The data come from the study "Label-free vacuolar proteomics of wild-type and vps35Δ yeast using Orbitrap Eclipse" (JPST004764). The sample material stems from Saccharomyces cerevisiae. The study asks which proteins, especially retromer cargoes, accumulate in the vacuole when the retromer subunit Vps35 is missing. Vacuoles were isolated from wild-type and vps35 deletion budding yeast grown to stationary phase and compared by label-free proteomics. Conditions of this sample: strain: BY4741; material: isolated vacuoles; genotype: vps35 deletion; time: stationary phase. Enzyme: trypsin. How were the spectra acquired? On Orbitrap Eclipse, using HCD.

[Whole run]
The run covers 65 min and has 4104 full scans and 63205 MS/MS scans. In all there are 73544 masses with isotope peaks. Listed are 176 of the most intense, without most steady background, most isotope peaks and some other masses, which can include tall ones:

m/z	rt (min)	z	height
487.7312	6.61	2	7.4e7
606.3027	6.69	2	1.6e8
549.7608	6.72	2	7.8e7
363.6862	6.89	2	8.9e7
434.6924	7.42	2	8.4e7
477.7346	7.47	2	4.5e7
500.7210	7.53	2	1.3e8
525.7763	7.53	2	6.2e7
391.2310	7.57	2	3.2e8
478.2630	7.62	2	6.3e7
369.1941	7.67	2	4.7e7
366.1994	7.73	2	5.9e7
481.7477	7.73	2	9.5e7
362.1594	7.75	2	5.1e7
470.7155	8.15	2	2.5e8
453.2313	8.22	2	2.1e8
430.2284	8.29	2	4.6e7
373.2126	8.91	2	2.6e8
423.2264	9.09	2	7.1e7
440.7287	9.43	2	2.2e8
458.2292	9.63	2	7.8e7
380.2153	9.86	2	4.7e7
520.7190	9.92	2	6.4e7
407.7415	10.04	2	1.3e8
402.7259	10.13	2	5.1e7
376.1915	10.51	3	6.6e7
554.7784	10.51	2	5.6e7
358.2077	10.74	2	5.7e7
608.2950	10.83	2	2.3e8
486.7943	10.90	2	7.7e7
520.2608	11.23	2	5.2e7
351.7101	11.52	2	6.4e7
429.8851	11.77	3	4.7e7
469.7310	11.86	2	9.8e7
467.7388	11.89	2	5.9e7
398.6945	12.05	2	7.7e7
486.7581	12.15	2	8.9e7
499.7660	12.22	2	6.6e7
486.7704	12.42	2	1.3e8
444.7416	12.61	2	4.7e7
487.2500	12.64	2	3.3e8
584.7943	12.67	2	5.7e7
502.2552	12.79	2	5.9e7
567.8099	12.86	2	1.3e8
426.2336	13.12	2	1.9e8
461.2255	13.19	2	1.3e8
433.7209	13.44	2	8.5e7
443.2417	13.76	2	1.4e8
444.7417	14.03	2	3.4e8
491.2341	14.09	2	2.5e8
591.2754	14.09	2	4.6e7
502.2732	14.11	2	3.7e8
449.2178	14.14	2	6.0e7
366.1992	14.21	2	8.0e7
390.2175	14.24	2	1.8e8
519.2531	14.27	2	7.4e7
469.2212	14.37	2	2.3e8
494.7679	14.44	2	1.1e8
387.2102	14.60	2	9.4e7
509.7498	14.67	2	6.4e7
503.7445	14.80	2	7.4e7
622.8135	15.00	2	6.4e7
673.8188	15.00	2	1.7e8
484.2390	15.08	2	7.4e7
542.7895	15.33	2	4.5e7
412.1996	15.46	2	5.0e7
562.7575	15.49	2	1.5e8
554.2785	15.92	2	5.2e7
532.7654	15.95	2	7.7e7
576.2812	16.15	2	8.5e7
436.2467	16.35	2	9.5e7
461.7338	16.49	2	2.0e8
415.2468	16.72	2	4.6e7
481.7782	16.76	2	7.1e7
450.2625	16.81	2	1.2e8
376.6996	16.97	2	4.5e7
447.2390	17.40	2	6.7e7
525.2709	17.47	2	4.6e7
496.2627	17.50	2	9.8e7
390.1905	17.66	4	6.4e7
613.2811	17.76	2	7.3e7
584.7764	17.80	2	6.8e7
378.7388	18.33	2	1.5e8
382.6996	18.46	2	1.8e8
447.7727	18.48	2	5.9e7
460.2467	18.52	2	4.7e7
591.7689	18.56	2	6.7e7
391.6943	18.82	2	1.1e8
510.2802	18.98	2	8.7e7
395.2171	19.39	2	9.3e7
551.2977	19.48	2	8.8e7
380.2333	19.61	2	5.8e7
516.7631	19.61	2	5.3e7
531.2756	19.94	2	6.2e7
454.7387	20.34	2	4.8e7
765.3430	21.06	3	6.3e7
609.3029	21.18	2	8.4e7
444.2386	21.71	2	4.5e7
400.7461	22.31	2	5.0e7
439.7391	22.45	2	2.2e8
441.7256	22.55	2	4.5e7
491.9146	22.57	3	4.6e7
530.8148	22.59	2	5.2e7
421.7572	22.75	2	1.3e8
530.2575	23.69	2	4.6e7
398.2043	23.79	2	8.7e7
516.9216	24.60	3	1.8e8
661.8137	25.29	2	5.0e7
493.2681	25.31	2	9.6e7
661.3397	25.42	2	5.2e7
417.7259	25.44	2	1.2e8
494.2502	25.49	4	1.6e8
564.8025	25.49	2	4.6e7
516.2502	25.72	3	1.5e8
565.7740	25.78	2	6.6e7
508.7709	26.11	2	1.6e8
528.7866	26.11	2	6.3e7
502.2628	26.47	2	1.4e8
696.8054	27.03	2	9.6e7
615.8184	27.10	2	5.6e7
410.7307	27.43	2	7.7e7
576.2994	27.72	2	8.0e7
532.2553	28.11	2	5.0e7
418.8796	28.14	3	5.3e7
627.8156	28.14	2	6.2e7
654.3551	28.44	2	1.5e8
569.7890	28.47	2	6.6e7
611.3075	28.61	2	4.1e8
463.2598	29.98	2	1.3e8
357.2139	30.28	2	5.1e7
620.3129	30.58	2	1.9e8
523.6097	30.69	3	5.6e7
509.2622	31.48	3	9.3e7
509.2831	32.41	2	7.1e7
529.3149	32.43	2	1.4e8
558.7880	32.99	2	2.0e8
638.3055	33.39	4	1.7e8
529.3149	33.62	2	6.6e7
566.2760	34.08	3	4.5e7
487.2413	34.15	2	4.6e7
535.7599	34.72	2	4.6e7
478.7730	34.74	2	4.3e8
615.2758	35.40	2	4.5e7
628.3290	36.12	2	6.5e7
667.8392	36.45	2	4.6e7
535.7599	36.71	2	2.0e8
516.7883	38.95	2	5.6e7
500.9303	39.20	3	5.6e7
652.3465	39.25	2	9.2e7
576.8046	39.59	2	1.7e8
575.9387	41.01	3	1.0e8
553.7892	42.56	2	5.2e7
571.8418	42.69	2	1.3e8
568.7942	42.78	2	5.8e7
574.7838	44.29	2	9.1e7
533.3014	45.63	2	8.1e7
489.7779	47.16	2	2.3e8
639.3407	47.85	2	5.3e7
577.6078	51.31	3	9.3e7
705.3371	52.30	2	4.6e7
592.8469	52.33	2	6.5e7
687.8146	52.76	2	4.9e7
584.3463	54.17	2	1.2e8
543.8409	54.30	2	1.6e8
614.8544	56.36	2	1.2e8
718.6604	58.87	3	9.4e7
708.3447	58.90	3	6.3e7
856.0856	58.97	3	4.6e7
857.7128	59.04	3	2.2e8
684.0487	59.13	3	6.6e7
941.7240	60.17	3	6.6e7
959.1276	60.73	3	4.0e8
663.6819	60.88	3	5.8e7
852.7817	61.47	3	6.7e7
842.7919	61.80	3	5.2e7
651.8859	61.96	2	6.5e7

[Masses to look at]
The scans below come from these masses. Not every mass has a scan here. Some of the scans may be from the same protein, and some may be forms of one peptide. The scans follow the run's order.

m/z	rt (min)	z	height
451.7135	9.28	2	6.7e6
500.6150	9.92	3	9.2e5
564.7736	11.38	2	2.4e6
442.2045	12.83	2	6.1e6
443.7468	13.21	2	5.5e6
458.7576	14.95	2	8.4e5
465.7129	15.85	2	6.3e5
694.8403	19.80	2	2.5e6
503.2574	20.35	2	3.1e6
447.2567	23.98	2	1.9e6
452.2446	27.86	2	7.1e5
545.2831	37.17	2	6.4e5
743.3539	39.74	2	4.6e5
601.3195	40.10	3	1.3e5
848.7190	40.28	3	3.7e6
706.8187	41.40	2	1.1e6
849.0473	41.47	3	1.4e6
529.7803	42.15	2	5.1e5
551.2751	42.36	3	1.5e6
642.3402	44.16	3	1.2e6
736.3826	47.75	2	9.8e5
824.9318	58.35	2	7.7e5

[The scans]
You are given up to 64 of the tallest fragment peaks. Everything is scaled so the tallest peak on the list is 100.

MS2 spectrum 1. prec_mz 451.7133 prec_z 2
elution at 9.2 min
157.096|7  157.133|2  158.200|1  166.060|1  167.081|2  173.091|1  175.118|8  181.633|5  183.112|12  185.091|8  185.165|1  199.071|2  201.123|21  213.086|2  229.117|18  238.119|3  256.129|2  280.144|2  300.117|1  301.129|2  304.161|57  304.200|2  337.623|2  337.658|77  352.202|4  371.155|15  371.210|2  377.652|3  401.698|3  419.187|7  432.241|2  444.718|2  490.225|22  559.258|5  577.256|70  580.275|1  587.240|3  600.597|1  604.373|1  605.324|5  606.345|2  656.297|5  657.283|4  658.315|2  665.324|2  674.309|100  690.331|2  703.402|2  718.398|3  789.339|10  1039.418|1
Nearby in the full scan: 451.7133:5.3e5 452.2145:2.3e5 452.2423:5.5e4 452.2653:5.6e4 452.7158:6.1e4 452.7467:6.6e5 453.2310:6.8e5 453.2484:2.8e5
Call: IDPSADER 99%
Protein: Bile pigment transporter 1 (BPT1, P14772)
Interpreted peaks: 674.309 [y6], 337.658 [y6^2], 577.256 [y5], 304.161 [y2], 490.225 [y4], 201.123 [a2], 229.117 [b2], 371.155 [internal-DPSA], 789.339 [y7], 175.118 [y1], 185.091 [internal-PS], 157.096 [internal-PS-CO], 419.187 [y3], 656.297 [y6-H2O], 657.283 [y6-NH3], 238.119 [internal-PSA-H2O], 256.129 [internal-PSA], 213.086 [internal-DP], 167.081 [internal-PS-H2O], 300.117 [internal-DPS]

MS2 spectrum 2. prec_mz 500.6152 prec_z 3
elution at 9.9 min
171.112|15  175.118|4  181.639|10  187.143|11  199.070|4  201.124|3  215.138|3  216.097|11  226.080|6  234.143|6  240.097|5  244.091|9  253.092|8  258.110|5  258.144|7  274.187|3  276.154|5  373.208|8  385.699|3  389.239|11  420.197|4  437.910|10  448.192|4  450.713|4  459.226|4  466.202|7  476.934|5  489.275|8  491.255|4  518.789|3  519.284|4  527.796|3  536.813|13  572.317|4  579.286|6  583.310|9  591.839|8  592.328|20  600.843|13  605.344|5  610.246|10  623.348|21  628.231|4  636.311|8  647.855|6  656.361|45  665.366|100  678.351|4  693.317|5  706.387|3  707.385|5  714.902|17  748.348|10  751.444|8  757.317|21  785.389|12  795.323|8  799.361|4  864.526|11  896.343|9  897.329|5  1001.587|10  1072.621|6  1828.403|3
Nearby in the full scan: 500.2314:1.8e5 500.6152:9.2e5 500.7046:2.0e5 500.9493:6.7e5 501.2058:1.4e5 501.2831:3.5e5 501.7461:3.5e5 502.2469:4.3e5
Call: AVEQAHLKPHLEK 99%
Protein: Bile pigment transporter 1 (BPT1, P14772)
Interpreted peaks: 665.366 [y11^2], 656.361 [y11-H2O^2], 623.348 [y5], 592.328 [y10-NH3^2], 714.902 [y12^2], 171.112 [b2], 600.843 [y10^2], 536.813 [y9^2], 389.239 [y3], 864.526 [y7], 1001.587 [y8], 751.444 [y6], 591.839 [y10-H2O^2], 636.311 [b6], 258.144 [y2-H2O], 466.202 [internal-EQAH], 1072.621 [y9], 605.344 [y5-H2O], 240.097 [internal-EQ-H2O], 258.110 [internal-EQ], 476.934 [y12^3], 276.154 [y2], 706.387 [y12-NH3^2]

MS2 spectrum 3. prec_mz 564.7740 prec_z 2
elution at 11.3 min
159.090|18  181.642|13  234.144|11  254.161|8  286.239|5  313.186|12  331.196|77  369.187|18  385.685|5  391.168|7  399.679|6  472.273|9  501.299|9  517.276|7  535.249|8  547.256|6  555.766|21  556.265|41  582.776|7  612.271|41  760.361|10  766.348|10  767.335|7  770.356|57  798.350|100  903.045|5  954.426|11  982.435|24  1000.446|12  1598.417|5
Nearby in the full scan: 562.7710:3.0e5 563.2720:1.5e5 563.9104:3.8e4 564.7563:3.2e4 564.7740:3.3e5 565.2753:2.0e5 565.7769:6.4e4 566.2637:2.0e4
Call: RPDENWPSK 99%
Protein: Bile pigment transporter 1 (BPT1, P14772)
Interpreted peaks: 798.350 [b6], 331.196 [y3], 770.356 [a6], 612.271 [b5], 556.265 [precursor-NH3^2], 982.435 [b8], 555.766 [precursor-H2O^2], 369.187 [b3], 159.090 [immonium W], 313.186 [y3-H2O], 954.426 [y8-H2O], 234.144 [y2], 760.361 [y6], 254.161 [b2], 517.276 [y4], 391.168 [b6-NH3^2], 399.679 [b6^2]

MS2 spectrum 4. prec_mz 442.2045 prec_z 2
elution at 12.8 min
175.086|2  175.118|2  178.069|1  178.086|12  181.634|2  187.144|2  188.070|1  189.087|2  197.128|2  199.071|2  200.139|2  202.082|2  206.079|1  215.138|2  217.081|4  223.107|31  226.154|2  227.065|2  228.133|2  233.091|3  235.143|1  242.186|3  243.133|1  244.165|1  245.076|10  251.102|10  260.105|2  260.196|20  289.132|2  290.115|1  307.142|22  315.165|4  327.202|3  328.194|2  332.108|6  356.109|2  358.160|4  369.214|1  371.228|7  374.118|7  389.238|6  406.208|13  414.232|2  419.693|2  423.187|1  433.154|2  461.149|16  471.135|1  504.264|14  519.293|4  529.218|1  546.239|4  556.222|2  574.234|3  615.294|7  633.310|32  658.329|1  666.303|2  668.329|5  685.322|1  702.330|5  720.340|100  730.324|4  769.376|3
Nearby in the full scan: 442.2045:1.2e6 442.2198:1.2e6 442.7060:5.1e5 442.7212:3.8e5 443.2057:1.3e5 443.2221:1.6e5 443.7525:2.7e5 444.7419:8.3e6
Call: YSEDELK 99%
Protein: Bile pigment transporter 1 (BPT1, P14772)
Interpreted peaks: 720.340 [y6], 633.310 [y5], 223.107 [a2], 260.196 [y2], 461.149 [internal-SEDE], 504.264 [y4], 245.076 [internal-ED], 251.102 [b2], 615.294 [y5-H2O], 371.228 [y3-H2O], 374.118 [internal-EDE], 332.108 [internal-SED], 389.238 [y3], 702.330 [y6-H2O], 217.081 [internal-SE], 358.160 [internal-DEL], 233.091 [b2-H2O], 242.186 [y2-H2O], 356.109 [internal-EDE-H2O], 199.071 [internal-SE-H2O], 227.065 [internal-ED-H2O], 215.138 [internal-EL-CO], 189.087 [internal-SE-CO], 243.133 [internal-EL]

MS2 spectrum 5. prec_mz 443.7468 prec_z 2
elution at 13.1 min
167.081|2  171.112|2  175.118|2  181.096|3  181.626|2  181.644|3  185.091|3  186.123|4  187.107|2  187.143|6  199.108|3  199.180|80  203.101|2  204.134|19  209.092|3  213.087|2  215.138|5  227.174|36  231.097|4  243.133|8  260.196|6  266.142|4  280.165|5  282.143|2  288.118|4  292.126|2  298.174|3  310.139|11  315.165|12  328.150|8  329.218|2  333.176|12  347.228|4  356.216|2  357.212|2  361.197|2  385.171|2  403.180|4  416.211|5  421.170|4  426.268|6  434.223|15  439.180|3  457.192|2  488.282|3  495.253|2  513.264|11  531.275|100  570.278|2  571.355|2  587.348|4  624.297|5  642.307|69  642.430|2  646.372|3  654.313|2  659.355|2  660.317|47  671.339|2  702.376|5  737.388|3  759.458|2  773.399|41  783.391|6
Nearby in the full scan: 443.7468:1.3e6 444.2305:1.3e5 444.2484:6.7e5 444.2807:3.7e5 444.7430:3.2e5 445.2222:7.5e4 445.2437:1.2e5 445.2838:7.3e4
Call: ILEPTEGK 99%
Protein: Bile pigment transporter 1 (BPT1, P14772)
Interpreted peaks: 531.275 [y5], 199.180 [a2], 642.307 [y6-H2O], 660.317 [y6], 773.399 [y7], 227.174 [b2], 204.134 [y2], 434.223 [y4], 333.176 [y3], 315.165 [y3-H2O], 513.264 [y5-H2O], 310.139 [internal-EPT-H2O], 243.133 [internal-LE], 328.150 [internal-EPT], 215.138 [internal-LE-CO], 416.211 [y4-H2O], 266.142 [y5^2], 288.118 [internal-TEG], 231.097 [internal-TE], 186.123 [y2-H2O], 181.096 [internal-PT-H2O], 199.108 [internal-PT], 213.087 [internal-TE-H2O], 356.216 [b3], 457.192 [internal-EPTE], 385.171 [internal-PTEG], 203.101 [internal-TE-CO], 171.112 [internal-PT-CO], 187.107 [y2-NH3]

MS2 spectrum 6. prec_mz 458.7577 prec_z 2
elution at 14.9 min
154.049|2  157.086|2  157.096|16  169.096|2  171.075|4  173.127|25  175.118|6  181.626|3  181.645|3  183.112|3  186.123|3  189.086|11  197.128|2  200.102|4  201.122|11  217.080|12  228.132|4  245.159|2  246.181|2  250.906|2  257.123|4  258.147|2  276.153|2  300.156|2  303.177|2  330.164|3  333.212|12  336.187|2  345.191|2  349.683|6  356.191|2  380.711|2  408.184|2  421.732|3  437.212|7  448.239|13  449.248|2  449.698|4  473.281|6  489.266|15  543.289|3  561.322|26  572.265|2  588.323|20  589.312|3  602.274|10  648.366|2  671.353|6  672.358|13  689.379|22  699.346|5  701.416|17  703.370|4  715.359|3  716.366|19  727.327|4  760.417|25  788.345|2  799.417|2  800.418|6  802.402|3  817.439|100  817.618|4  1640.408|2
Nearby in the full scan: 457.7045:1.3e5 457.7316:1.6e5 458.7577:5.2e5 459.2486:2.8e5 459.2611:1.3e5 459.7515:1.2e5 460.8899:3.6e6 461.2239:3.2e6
Call: VGAQLDSVK 99%
Protein: Bile pigment transporter 1 (BPT1, P14772)
Interpreted peaks: 817.439 [y8], 561.322 [y5], 760.417 [y7], 689.379 [y6], 157.096 [b2], 672.358 [y6-NH3], 448.239 [y4], 333.212 [y3], 800.418 [y8-NH3], 200.102 [internal-AQ], 228.132 [b3], 257.123 [internal-GAQ], 336.187 [y6-H2O^2], 356.191 [b4], 380.711 [y7^2], 345.191 [y6^2], 246.181 [y2]

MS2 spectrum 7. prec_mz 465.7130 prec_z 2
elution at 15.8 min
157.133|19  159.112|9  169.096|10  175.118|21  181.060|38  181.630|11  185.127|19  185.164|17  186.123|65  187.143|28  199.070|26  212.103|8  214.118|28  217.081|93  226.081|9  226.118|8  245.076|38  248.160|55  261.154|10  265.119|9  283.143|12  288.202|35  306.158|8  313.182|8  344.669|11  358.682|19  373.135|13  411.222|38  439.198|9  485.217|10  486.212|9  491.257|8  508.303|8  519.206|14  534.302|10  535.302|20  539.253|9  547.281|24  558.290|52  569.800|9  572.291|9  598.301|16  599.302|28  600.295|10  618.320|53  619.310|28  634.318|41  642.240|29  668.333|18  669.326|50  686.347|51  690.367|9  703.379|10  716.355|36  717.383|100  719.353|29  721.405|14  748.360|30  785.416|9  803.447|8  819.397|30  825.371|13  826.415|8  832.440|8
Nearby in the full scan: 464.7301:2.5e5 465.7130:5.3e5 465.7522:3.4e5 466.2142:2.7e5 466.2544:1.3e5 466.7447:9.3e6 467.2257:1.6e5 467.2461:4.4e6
Call: DEQFYTK 90%
Protein: 26S proteasome regulatory subunit RPN2 (RPN2, P32565)
Interpreted peaks: 217.081 [a2], 248.160 [y2], 558.290 [y4], 686.347 [y5], 669.326 [y5-NH3], 245.076 [b2], 411.222 [y3], 668.333 [y5-H2O], 373.135 [b3], 439.198 [internal-QFY]

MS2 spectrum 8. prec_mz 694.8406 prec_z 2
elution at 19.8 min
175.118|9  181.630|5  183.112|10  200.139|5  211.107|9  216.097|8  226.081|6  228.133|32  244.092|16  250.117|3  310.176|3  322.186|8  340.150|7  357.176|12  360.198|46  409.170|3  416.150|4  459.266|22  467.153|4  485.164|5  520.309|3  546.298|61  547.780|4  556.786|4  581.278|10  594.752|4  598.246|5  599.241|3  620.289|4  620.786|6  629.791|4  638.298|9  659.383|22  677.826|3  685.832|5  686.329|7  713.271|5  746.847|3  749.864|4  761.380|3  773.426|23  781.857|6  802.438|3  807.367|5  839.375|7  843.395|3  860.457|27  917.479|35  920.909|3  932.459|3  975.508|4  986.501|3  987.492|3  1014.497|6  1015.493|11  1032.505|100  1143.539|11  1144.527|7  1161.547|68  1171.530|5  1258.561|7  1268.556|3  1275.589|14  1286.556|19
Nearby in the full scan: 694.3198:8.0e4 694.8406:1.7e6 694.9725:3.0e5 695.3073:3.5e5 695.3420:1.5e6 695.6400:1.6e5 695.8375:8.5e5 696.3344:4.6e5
Call: INEN(deam)GSNLSVGQR 99%
Protein: Bile pigment transporter 1 (BPT1, P14772)
Interpreted peaks: 1032.505 [y10], 1161.547 [y11], 546.298 [y5], 360.198 [y3], 917.479 [y9], 228.133 [b2], 860.457 [y8], 773.426 [y7], 659.383 [y6], 459.266 [y4], 244.092 [internal-NE], 1275.589 [y12], 357.176 [b3], 1143.539 [y11-H2O], 581.278 [y11^2], 211.107 [b2-NH3], 175.118 [y1], 638.298 [y12^2], 216.097 [internal-NE-CO], 1144.527 [y11-NH3], 686.329 [precursor-NH3^2], 340.150 [b3-NH3], 1258.561 [y12-NH3], 226.081 [internal-NE-H2O], 1014.497 [y10-H2O], 598.246 [b6-H2O], 200.139 [a2], 685.832 [precursor-H2O^2], 713.271 [b7-NH3], 629.791 [y12-NH3^2]

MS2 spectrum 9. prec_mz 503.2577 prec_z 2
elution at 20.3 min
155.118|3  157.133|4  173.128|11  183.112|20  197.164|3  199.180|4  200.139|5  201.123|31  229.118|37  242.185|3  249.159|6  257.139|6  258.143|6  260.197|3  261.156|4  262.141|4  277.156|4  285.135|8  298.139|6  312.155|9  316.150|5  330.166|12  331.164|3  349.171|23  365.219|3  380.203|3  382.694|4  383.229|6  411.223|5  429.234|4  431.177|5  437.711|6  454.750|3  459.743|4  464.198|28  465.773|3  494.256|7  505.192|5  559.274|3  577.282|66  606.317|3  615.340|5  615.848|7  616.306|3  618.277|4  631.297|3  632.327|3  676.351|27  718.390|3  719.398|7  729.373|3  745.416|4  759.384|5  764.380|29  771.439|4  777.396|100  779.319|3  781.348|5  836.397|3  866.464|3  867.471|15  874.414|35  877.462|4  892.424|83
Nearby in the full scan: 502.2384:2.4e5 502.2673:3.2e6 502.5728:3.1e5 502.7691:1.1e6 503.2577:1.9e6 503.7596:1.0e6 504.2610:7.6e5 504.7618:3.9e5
Call: IDTVLDSDK 99%
Protein: Bile pigment transporter 1 (BPT1, P14772)
Interpreted peaks: 777.396 [y7], 892.424 [y8], 577.282 [y5], 229.118 [b2], 874.414 [y8-H2O], 201.123 [a2], 464.198 [y4], 676.351 [y6], 349.171 [y3], 330.166 [b3], 312.155 [b3-H2O], 494.256 [precursor-H2O^2], 437.711 [y8-H2O^2], 298.139 [internal-DTV-H2O], 759.384 [y7-H2O], 431.177 [internal-LDSD], 411.223 [b4-H2O], 316.150 [internal-DTV], 262.141 [y2], 429.234 [b4], 331.164 [y3-H2O], 559.274 [y5-H2O]

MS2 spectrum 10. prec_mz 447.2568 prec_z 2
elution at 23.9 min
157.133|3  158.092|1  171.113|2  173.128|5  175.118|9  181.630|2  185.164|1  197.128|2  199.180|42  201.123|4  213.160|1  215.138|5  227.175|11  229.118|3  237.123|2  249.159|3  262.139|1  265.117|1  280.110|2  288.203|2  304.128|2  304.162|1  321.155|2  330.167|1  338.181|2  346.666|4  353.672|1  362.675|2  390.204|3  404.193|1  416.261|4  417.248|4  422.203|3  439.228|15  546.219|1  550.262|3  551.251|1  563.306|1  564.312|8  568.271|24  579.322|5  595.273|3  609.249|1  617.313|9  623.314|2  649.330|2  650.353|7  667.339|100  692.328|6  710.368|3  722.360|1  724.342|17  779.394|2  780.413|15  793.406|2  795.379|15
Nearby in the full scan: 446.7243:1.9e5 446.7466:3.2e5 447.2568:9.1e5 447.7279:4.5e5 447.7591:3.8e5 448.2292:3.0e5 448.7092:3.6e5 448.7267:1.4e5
Call: LIVETYR 99%
Protein: Bile pigment transporter 1 (BPT1, P14772)
Interpreted peaks: 667.339 [y5], 199.180 [a2], 568.271 [y4], 439.228 [y3], 227.175 [b2], 175.118 [y1], 201.123 [internal-VE-CO], 229.118 [internal-VE], 422.203 [y3-NH3], 550.262 [y4-H2O], 321.155 [y2-NH3], 338.181 [y2], 237.123 [internal-TY-CO], 649.330 [y5-H2O], 265.117 [internal-TY], 185.164 [internal-IV-CO], 158.092 [y1-NH3], 330.167 [internal-VET], 213.160 [internal-IV]

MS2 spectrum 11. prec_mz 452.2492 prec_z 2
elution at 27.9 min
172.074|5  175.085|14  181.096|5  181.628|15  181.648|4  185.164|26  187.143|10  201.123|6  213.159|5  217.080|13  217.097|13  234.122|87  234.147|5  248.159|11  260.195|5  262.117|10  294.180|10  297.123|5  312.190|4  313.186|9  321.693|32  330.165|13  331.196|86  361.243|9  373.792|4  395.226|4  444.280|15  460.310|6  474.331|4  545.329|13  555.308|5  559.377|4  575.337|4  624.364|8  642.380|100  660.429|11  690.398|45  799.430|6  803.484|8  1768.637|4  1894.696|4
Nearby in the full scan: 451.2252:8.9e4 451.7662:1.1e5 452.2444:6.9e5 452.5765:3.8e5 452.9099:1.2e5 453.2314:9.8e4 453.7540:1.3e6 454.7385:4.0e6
Call: NFPTLPSK 99%
Protein: Bile pigment transporter 1 (BPT1, P14772)
Interpreted peaks: 642.380 [y6], 234.122 [a2], 331.196 [y3], 321.693 [y6^2], 444.280 [y4], 545.329 [y5], 294.180 [internal-PTL-H2O], 262.117 [b2], 313.186 [y3-H2O], 624.364 [y6-H2O], 312.190 [internal-PTL], 395.226 [y7^2]

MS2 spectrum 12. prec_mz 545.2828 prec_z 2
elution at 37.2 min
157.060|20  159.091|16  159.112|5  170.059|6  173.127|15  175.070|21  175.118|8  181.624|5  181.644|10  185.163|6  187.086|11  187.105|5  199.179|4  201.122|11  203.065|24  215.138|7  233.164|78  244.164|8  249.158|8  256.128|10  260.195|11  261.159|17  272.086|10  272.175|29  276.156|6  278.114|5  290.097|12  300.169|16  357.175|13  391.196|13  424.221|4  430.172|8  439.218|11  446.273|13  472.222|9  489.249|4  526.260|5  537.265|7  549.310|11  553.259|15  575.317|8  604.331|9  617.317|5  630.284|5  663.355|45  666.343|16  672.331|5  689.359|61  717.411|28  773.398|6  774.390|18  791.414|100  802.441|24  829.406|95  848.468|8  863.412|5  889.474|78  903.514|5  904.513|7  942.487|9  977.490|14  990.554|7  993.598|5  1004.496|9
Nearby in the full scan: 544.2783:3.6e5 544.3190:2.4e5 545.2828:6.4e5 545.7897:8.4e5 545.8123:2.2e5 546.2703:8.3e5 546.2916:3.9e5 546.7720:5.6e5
Call: FIYLNYEK 99%
Protein: Bile pigment transporter 1 (BPT1, P14772)
Interpreted peaks: 829.406 [y6], 233.164 [a2], 261.159 [b2], 666.343 [y5], 553.259 [y4], 391.196 [internal-YLN], 439.218 [y3], 942.487 [y7], 276.156 [y2], 424.221 [b3]
Probable second peptide in the scan: SDSLNEWIK [z=2] - 203.065 [b2], 260.195 [y2], 290.097 [b3], 446.273 [y3], 575.317 [y4], 689.359 [y5], 802.441 [y6], 889.474 [y7], 1004.496 [y8]

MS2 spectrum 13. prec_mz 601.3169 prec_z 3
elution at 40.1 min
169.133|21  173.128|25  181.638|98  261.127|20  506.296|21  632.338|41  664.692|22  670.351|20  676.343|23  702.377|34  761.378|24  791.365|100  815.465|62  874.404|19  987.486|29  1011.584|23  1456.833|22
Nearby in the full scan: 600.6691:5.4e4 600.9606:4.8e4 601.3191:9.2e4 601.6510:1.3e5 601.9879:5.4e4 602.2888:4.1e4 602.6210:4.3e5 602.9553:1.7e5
Call: YRENLDPVLNN(deam)INVK 30%; or YRENLDPVLN(deam)NINVK 30%; or YRENLDPVLNNIN(deam)VK 25%
Protein: Bile pigment transporter 1 (BPT1, P14772)
Interpreted peaks for the first candidate: 791.365 [b6], 815.465 [y7], 702.377 [y6], 987.486 [b8], 676.343 [b5], 1011.584 [y9], 506.296 [y9^2]

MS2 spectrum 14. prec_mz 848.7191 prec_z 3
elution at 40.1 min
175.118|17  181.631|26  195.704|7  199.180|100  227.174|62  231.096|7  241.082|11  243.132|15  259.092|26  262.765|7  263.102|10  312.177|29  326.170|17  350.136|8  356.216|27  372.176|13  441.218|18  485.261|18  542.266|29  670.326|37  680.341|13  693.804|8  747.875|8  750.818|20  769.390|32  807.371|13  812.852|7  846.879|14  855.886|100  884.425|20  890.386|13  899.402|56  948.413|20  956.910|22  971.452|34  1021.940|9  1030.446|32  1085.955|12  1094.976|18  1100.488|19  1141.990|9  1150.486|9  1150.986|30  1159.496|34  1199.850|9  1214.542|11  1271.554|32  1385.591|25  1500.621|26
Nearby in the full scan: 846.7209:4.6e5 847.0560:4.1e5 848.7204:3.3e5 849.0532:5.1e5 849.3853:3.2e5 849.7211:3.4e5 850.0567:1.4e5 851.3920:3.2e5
Call: LLEEFDSPIDNGNESDVQTEHR 99%
Protein: Bile pigment transporter 1 (BPT1, P14772)
Interpreted peaks: 855.886 [y15^2], 199.180 [a2], 227.174 [b2], 899.402 [y16^2], 670.326 [y5], 971.452 [y8], 1159.496 [y20^2], 769.390 [y6], 1271.554 [y11], 1030.446 [y18^2], 1150.986 [y20-NH3^2], 542.266 [y4], 312.177 [y2], 356.216 [b3], 1500.621 [y13], 259.092 [internal-EE], 1385.591 [y12], 956.910 [y17^2], 750.818 [y13^2], 884.425 [y7], 948.413 [y17-NH3^2], 1100.488 [y9], 1094.976 [y19^2], 485.261 [b4], 441.218 [y3], 326.170 [internal-PID], 175.118 [y1], 243.132 [internal-LE], 846.879 [y15-H2O^2], 807.371 [y14^2], 890.386 [y16-H2O^2], 372.176 [internal-LEE], 1085.955 [y19-H2O^2], 1214.542 [y10], 241.082 [internal-EE-H2O], 263.102 [internal-FD], 1150.486 [y20-H2O^2], 1021.940 [y18-NH3^2], 350.136 [internal-FDS], 231.096 [internal-TE]

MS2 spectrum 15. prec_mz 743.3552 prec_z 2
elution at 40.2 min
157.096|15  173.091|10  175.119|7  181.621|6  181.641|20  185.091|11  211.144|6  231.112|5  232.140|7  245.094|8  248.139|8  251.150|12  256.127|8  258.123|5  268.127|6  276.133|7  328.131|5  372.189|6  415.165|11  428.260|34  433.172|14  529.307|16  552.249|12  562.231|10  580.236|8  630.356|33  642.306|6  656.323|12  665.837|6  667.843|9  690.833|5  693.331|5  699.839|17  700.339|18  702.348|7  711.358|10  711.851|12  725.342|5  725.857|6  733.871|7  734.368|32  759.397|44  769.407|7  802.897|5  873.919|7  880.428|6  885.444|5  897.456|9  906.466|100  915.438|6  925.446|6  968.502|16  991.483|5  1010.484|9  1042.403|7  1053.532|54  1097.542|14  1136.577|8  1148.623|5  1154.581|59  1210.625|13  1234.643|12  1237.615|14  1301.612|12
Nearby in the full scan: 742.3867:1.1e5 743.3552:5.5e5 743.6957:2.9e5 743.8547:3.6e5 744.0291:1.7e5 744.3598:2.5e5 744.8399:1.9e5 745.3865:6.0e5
Call: SPM(ox)TFFETTPVGR 99%
Protein: Bile pigment transporter 1 (BPT1, P14772)
Interpreted peaks: 906.466 [y8], 1154.581 [y10], 1053.532 [y9], 759.397 [y7], 428.260 [y4], 630.356 [y6], 700.339 [y12^2 13C], 699.839 [y12^2], 529.307 [y5], 157.096 [a2], 433.172 [b4], 1237.615 [y11-CH4SO], 1301.612 [y11], 552.249 [a5], 185.091 [b2], 415.165 [b4-H2O], 711.358 [precursor-CH4SO^2], 562.231 [b5-H2O], 667.843 [y12-CH4SO^2], 245.094 [internal-PM(ox)], 1136.577 [y10-H2O], 580.236 [b5], 175.119 [y1], 232.140 [y2], 642.306 [y11-H2O^2], 268.127 [b3-CH4SO], 690.833 [y12-H2O^2]
Probable second peptide in the scan: QFIEAQLATYSSK [z=2] - 276.133 [b2], 656.323 [y6], 769.407 [y7], 968.502 [y9], 1097.542 [y10], 1210.625 [y11]

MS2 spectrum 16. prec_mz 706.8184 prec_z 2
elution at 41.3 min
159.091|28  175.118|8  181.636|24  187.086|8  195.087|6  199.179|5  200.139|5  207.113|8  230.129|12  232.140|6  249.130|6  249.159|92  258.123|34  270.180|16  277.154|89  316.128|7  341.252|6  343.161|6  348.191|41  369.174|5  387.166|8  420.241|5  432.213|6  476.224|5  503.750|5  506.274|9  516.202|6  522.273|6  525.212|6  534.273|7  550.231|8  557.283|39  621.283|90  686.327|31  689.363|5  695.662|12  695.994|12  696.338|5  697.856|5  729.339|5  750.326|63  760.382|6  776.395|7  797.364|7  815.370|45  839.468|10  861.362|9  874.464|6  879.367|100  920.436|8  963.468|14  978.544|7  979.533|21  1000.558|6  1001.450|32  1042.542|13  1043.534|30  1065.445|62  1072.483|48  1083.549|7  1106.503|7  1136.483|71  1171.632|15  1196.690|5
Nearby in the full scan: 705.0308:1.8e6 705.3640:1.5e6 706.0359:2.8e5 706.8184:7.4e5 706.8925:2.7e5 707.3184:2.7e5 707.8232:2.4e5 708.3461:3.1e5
Call: LYAWEEPMM(ox)AR 60%; or LYAWEEPM(ox)MAR 40%
Protein: Bile pigment transporter 1 (BPT1, P14772)
Interpreted peaks for the first candidate: 879.367 [y7], 249.159 [a2], 621.283 [y5], 277.154 [b2], 1136.483 [y9], 750.326 [y6], 1065.445 [y8], 1072.483 [y9-CH4SO], 815.370 [y7-CH4SO], 348.191 [b3], 557.283 [y5-CH4SO], 258.123 [internal-AW], 1001.450 [y8-CH4SO], 686.327 [y6-CH4SO], 159.091 [immonium W], 230.129 [internal-AW-CO], 861.362 [y7-H2O], 506.274 [a4], 550.231 [internal-YAWE], 387.166 [internal-AWE], 175.118 [y1], 316.128 [internal-WE], 534.273 [b4]

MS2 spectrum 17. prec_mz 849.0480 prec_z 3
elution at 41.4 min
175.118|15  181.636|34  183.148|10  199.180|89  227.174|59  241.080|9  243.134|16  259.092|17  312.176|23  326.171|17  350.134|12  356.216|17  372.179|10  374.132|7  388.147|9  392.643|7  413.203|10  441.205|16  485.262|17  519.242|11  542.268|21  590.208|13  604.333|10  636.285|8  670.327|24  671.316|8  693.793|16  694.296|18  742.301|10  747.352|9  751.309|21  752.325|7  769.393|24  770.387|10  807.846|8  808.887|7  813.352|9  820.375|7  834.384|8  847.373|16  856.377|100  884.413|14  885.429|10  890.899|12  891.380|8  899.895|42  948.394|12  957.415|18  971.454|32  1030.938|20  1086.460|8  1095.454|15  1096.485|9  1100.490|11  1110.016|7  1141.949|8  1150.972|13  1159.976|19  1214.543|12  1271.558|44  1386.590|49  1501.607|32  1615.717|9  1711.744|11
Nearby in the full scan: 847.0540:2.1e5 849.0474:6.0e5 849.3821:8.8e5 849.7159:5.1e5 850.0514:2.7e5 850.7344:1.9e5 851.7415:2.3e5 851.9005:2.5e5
Compared with scan 14, this peptide measures about 0.99 Da heavier. Recurring here: that scan's y4, y5, y6, y7, y8, y9, y10 and y11. Moved by the same mass, divided by the ion's charge: that scan's y12 to 1386.590, y13 to 1501.607, y13^2 to 751.309, y15^2 to 856.377, y16^2 to 899.895.
Call: LLEEFDSPIDN(deam)GNESDVQTEHR 99%
Protein: Bile pigment transporter 1 (BPT1, P14772)
Interpreted peaks: 856.377 [y15^2], 199.180 [a2], 227.174 [b2], 1386.590 [y12], 1271.558 [y11], 899.895 [y16^2], 971.454 [y8], 1501.607 [y13], 769.393 [y6], 670.327 [y5], 312.176 [y2], 542.268 [y4], 751.309 [y13^2], 1030.938 [y18^2], 1159.976 [y20^2], 694.296 [y12^2 13C], 957.415 [y17^2], 259.092 [internal-EE], 485.262 [b4], 356.216 [b3], 326.171 [internal-PID], 847.373 [y15-H2O^2], 243.134 [internal-LE], 693.793 [y12^2], 1095.454 [y19^2], 175.118 [y1], 884.413 [y7], 1150.972 [y20-H2O^2], 948.394 [y17-H2O^2], 1214.543 [y10], 350.134 [internal-FDS], 890.899 [y16-H2O^2], 1711.744 [y15], 1100.490 [y9], 519.242 [internal-LEEF], 413.203 [internal-DSPI], 742.301 [y13-H2O^2], 241.080 [internal-EE-H2O], 747.352 [b6], 388.147 [internal-GNES], 891.380 [y16-NH3^2], 807.846 [y14^2], 834.384 [b7], 1086.460 [y19-H2O^2], 636.285 [y11^2]

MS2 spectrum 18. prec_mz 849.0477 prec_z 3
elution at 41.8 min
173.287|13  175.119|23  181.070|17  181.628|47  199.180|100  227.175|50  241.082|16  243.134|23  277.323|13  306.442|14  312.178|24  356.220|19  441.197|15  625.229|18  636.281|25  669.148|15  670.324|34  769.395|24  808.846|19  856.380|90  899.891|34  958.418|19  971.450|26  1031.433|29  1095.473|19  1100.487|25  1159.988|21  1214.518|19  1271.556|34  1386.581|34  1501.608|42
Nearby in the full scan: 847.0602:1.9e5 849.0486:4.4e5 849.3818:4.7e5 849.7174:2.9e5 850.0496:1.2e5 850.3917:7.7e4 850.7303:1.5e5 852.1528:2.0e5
Same precursor as scan 17 and at about the same time. Recurring here: scan 17's y11, y11^2, y12, y13, y15^2, y16^2, y19^2 and y20^2.
Call: LLEEFDSPIDN(deam)GNESDVQTEHR 99%
Protein: Bile pigment transporter 1 (BPT1, P14772)
Interpreted peaks: 199.180 [a2], 856.380 [y15^2], 227.175 [b2], 1501.608 [y13], 1271.556 [y11], 899.891 [y16^2], 670.324 [y5], 1386.581 [y12], 971.450 [y8], 636.281 [y11^2], 1100.487 [y9], 769.395 [y6], 312.178 [y2], 175.119 [y1], 243.134 [internal-LE], 1159.988 [y20^2], 1095.473 [y19^2], 356.220 [b3], 1214.518 [y10], 441.197 [internal-PIDN(deam)]

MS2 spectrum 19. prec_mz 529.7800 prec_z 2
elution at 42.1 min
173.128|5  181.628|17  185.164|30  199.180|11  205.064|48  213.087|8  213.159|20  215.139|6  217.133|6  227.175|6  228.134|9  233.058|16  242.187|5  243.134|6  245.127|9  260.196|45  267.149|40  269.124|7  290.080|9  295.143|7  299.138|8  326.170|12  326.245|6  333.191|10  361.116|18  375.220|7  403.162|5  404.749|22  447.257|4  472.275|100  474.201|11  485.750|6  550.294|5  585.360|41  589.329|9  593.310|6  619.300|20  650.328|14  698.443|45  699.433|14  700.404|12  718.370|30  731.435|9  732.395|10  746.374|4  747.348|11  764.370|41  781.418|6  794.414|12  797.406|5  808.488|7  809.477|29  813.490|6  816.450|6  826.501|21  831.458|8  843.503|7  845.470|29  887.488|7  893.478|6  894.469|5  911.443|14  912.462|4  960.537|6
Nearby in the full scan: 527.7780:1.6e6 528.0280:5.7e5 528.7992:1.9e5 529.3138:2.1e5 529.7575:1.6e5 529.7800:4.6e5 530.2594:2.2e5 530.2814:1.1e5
Call: none found

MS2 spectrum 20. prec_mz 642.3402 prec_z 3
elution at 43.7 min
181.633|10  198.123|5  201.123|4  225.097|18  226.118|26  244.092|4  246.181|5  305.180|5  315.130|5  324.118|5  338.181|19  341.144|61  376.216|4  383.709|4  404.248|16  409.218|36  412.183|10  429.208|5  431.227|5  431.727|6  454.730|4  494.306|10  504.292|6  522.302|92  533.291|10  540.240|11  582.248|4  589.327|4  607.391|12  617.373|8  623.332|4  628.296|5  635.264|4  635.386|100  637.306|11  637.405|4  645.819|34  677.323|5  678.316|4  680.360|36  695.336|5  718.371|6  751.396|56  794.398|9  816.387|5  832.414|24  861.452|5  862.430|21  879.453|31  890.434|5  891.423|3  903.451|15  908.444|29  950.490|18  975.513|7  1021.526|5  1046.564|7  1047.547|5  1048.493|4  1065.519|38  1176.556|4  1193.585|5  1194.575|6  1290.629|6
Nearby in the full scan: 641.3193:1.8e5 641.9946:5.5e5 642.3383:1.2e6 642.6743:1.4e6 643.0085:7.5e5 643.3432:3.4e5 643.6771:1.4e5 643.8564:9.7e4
Call: SHLAIIPQDAQAFEGTVK 99%
Protein: Bile pigment transporter 1 (BPT1, P14772)
Interpreted peaks: 635.386 [b6], 522.302 [b5], 341.144 [internal-PQD], 751.396 [y7], 1065.519 [y10], 409.218 [b4], 680.360 [y6], 645.819 [y12^2], 879.453 [y8], 226.118 [internal-PQ], 862.430 [y8-NH3], 338.181 [b3], 225.097 [b2], 950.490 [y9], 404.248 [y4], 607.391 [a6], 540.240 [internal-PQDAQ], 637.306 [y12-NH3^2], 533.291 [y5], 412.183 [internal-PQDA], 494.306 [a5], 617.373 [b6-H2O], 1046.564 [b10], 504.292 [b5-H2O], 431.727 [y8-H2O^2 13C], 1290.629 [y12], 431.227 [y8-H2O^2], 1193.585 [y11], 861.452 [y8-H2O], 198.123 [internal-PQ-CO], 246.181 [y2], 315.130 [internal-QDA], 244.092 [internal-QD], 1048.493 [y10-NH3], 1176.556 [y11-NH3], 201.123 [internal-TV], 623.332 [b12^2]

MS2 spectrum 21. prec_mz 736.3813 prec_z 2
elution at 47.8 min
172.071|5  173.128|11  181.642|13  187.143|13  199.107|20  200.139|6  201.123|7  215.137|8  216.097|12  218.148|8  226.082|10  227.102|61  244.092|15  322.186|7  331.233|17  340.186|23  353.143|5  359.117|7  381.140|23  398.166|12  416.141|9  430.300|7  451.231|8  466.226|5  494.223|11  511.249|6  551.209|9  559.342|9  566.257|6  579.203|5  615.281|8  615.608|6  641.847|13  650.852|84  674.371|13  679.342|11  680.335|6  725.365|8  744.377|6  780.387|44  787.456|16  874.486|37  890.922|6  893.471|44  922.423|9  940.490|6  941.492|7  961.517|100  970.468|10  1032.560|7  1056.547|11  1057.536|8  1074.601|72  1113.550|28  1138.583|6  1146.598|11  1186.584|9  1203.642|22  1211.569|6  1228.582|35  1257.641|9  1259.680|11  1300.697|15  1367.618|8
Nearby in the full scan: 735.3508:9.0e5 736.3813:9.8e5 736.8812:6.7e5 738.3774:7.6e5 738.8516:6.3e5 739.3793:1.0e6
Call: GNPELSSLDEVLAK 99%
Protein: UPF0495 protein YPR010C-A (YPR010C-A, A5Z2X5)
Interpreted peaks: 961.517 [y9], 650.852 [y12^2], 1074.601 [y10], 227.102 [internal-PE], 780.387 [b8-H2O], 874.486 [y8], 381.140 [b4-NH3], 340.186 [internal-PEL], 1203.642 [y11], 199.107 [internal-PE-CO], 331.233 [y3], 787.456 [y7], 1300.697 [y12], 674.371 [y6], 641.847 [y12-H2O^2], 398.166 [b4], 494.223 [b5-NH3], 559.342 [y5], 218.148 [y2], 430.300 [y4], 201.123 [y2-NH3], 200.139 [y2-H2O], 511.249 [b5], 172.071 [b2]

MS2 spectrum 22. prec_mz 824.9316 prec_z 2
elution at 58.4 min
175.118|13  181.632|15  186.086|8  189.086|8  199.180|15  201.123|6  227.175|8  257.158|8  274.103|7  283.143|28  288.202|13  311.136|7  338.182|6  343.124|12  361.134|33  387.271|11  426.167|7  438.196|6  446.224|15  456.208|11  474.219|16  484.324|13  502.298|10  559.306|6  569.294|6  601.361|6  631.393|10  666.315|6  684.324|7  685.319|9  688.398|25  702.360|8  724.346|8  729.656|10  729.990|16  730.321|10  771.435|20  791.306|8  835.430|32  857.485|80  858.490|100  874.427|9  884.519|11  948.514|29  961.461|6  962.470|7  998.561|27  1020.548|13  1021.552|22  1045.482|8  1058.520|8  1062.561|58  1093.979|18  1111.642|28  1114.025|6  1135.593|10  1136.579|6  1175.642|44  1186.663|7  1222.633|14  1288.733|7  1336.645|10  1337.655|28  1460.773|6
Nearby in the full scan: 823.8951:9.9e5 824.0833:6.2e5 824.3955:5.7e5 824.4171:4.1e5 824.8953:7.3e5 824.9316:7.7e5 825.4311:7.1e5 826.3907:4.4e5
Call: STGDILNLM(ox)SVDVLR 99%
Protein: Bile pigment transporter 1 (BPT1, P14772)
Interpreted peaks: 1062.561 [y9], 1175.642 [y10], 361.134 [b4], 835.430 [y7], 948.514 [y8], 1111.642 [y10-CH4SO], 998.561 [y9-CH4SO], 688.398 [y6], 771.435 [y7-CH4SO], 474.219 [b5], 446.224 [a5], 175.118 [y1], 288.202 [y2], 343.124 [b4-H2O], 387.271 [y3], 884.519 [y8-CH4SO], 456.208 [b5-H2O], 502.298 [y4], 189.086 [b2], 1288.733 [y11], 684.324 [b7-NH3], 274.103 [internal-TGD], 962.470 [b9 13C], 1460.773 [y13], 961.461 [b9], 601.361 [y5], 569.294 [b6-H2O]

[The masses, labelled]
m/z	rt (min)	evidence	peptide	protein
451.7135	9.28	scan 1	IDPSADER	BPT1
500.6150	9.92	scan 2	AVEQAHLKPHLEK	BPT1
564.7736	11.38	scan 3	RPDENWPSK	BPT1
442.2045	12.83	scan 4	YSEDELK	BPT1
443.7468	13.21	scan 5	ILEPTEGK	BPT1
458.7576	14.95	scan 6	VGAQLDSVK	BPT1
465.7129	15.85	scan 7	DEQFYTK	RPN2
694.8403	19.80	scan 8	INEN(deam)GSNLSVGQR	BPT1
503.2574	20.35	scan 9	IDTVLDSDK	BPT1
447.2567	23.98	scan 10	LIVETYR	BPT1
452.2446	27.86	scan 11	NFPTLPSK	BPT1
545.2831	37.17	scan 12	FIYLNYEK	BPT1
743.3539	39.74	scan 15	SPM(ox)TFFETTPVGR	BPT1
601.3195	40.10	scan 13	YRENLDPVLNN(deam)INVK (site uncertain)	BPT1
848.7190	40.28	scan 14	LLEEFDSPIDNGNESDVQTEHR	BPT1
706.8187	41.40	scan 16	LYAWEEPMM(ox)AR (site uncertain)	BPT1
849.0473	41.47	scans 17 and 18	LLEEFDSPIDN(deam)GNESDVQTEHR	BPT1
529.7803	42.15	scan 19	no label	-
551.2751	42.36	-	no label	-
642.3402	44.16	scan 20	SHLAIIPQDAQAFEGTVK	BPT1
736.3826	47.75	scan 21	GNPELSSLDEVLAK	YPR010C-A
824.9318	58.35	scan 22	STGDILNLM(ox)SVDVLR	BPT1

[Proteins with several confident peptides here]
- Scans 1, 2, 3, 4, 5, 6, 8, 9, 10, 11, 12, 13, 14, 15, 16, 17, 18, 20 and 22: 17 peptides of Bile pigment transporter 1 (BPT1, P14772). These scans cover residues 64-71, 233-239, 389-403, 487-497, 603-610, 871-892, 941-949, 1065-1077, 1180-1187, 1291-1299, 1311-1325, 1352-1359, 1377-1394, 1403-1409, 1411-1423, 1449-1461 and 1514-1522 of its 1559 residues.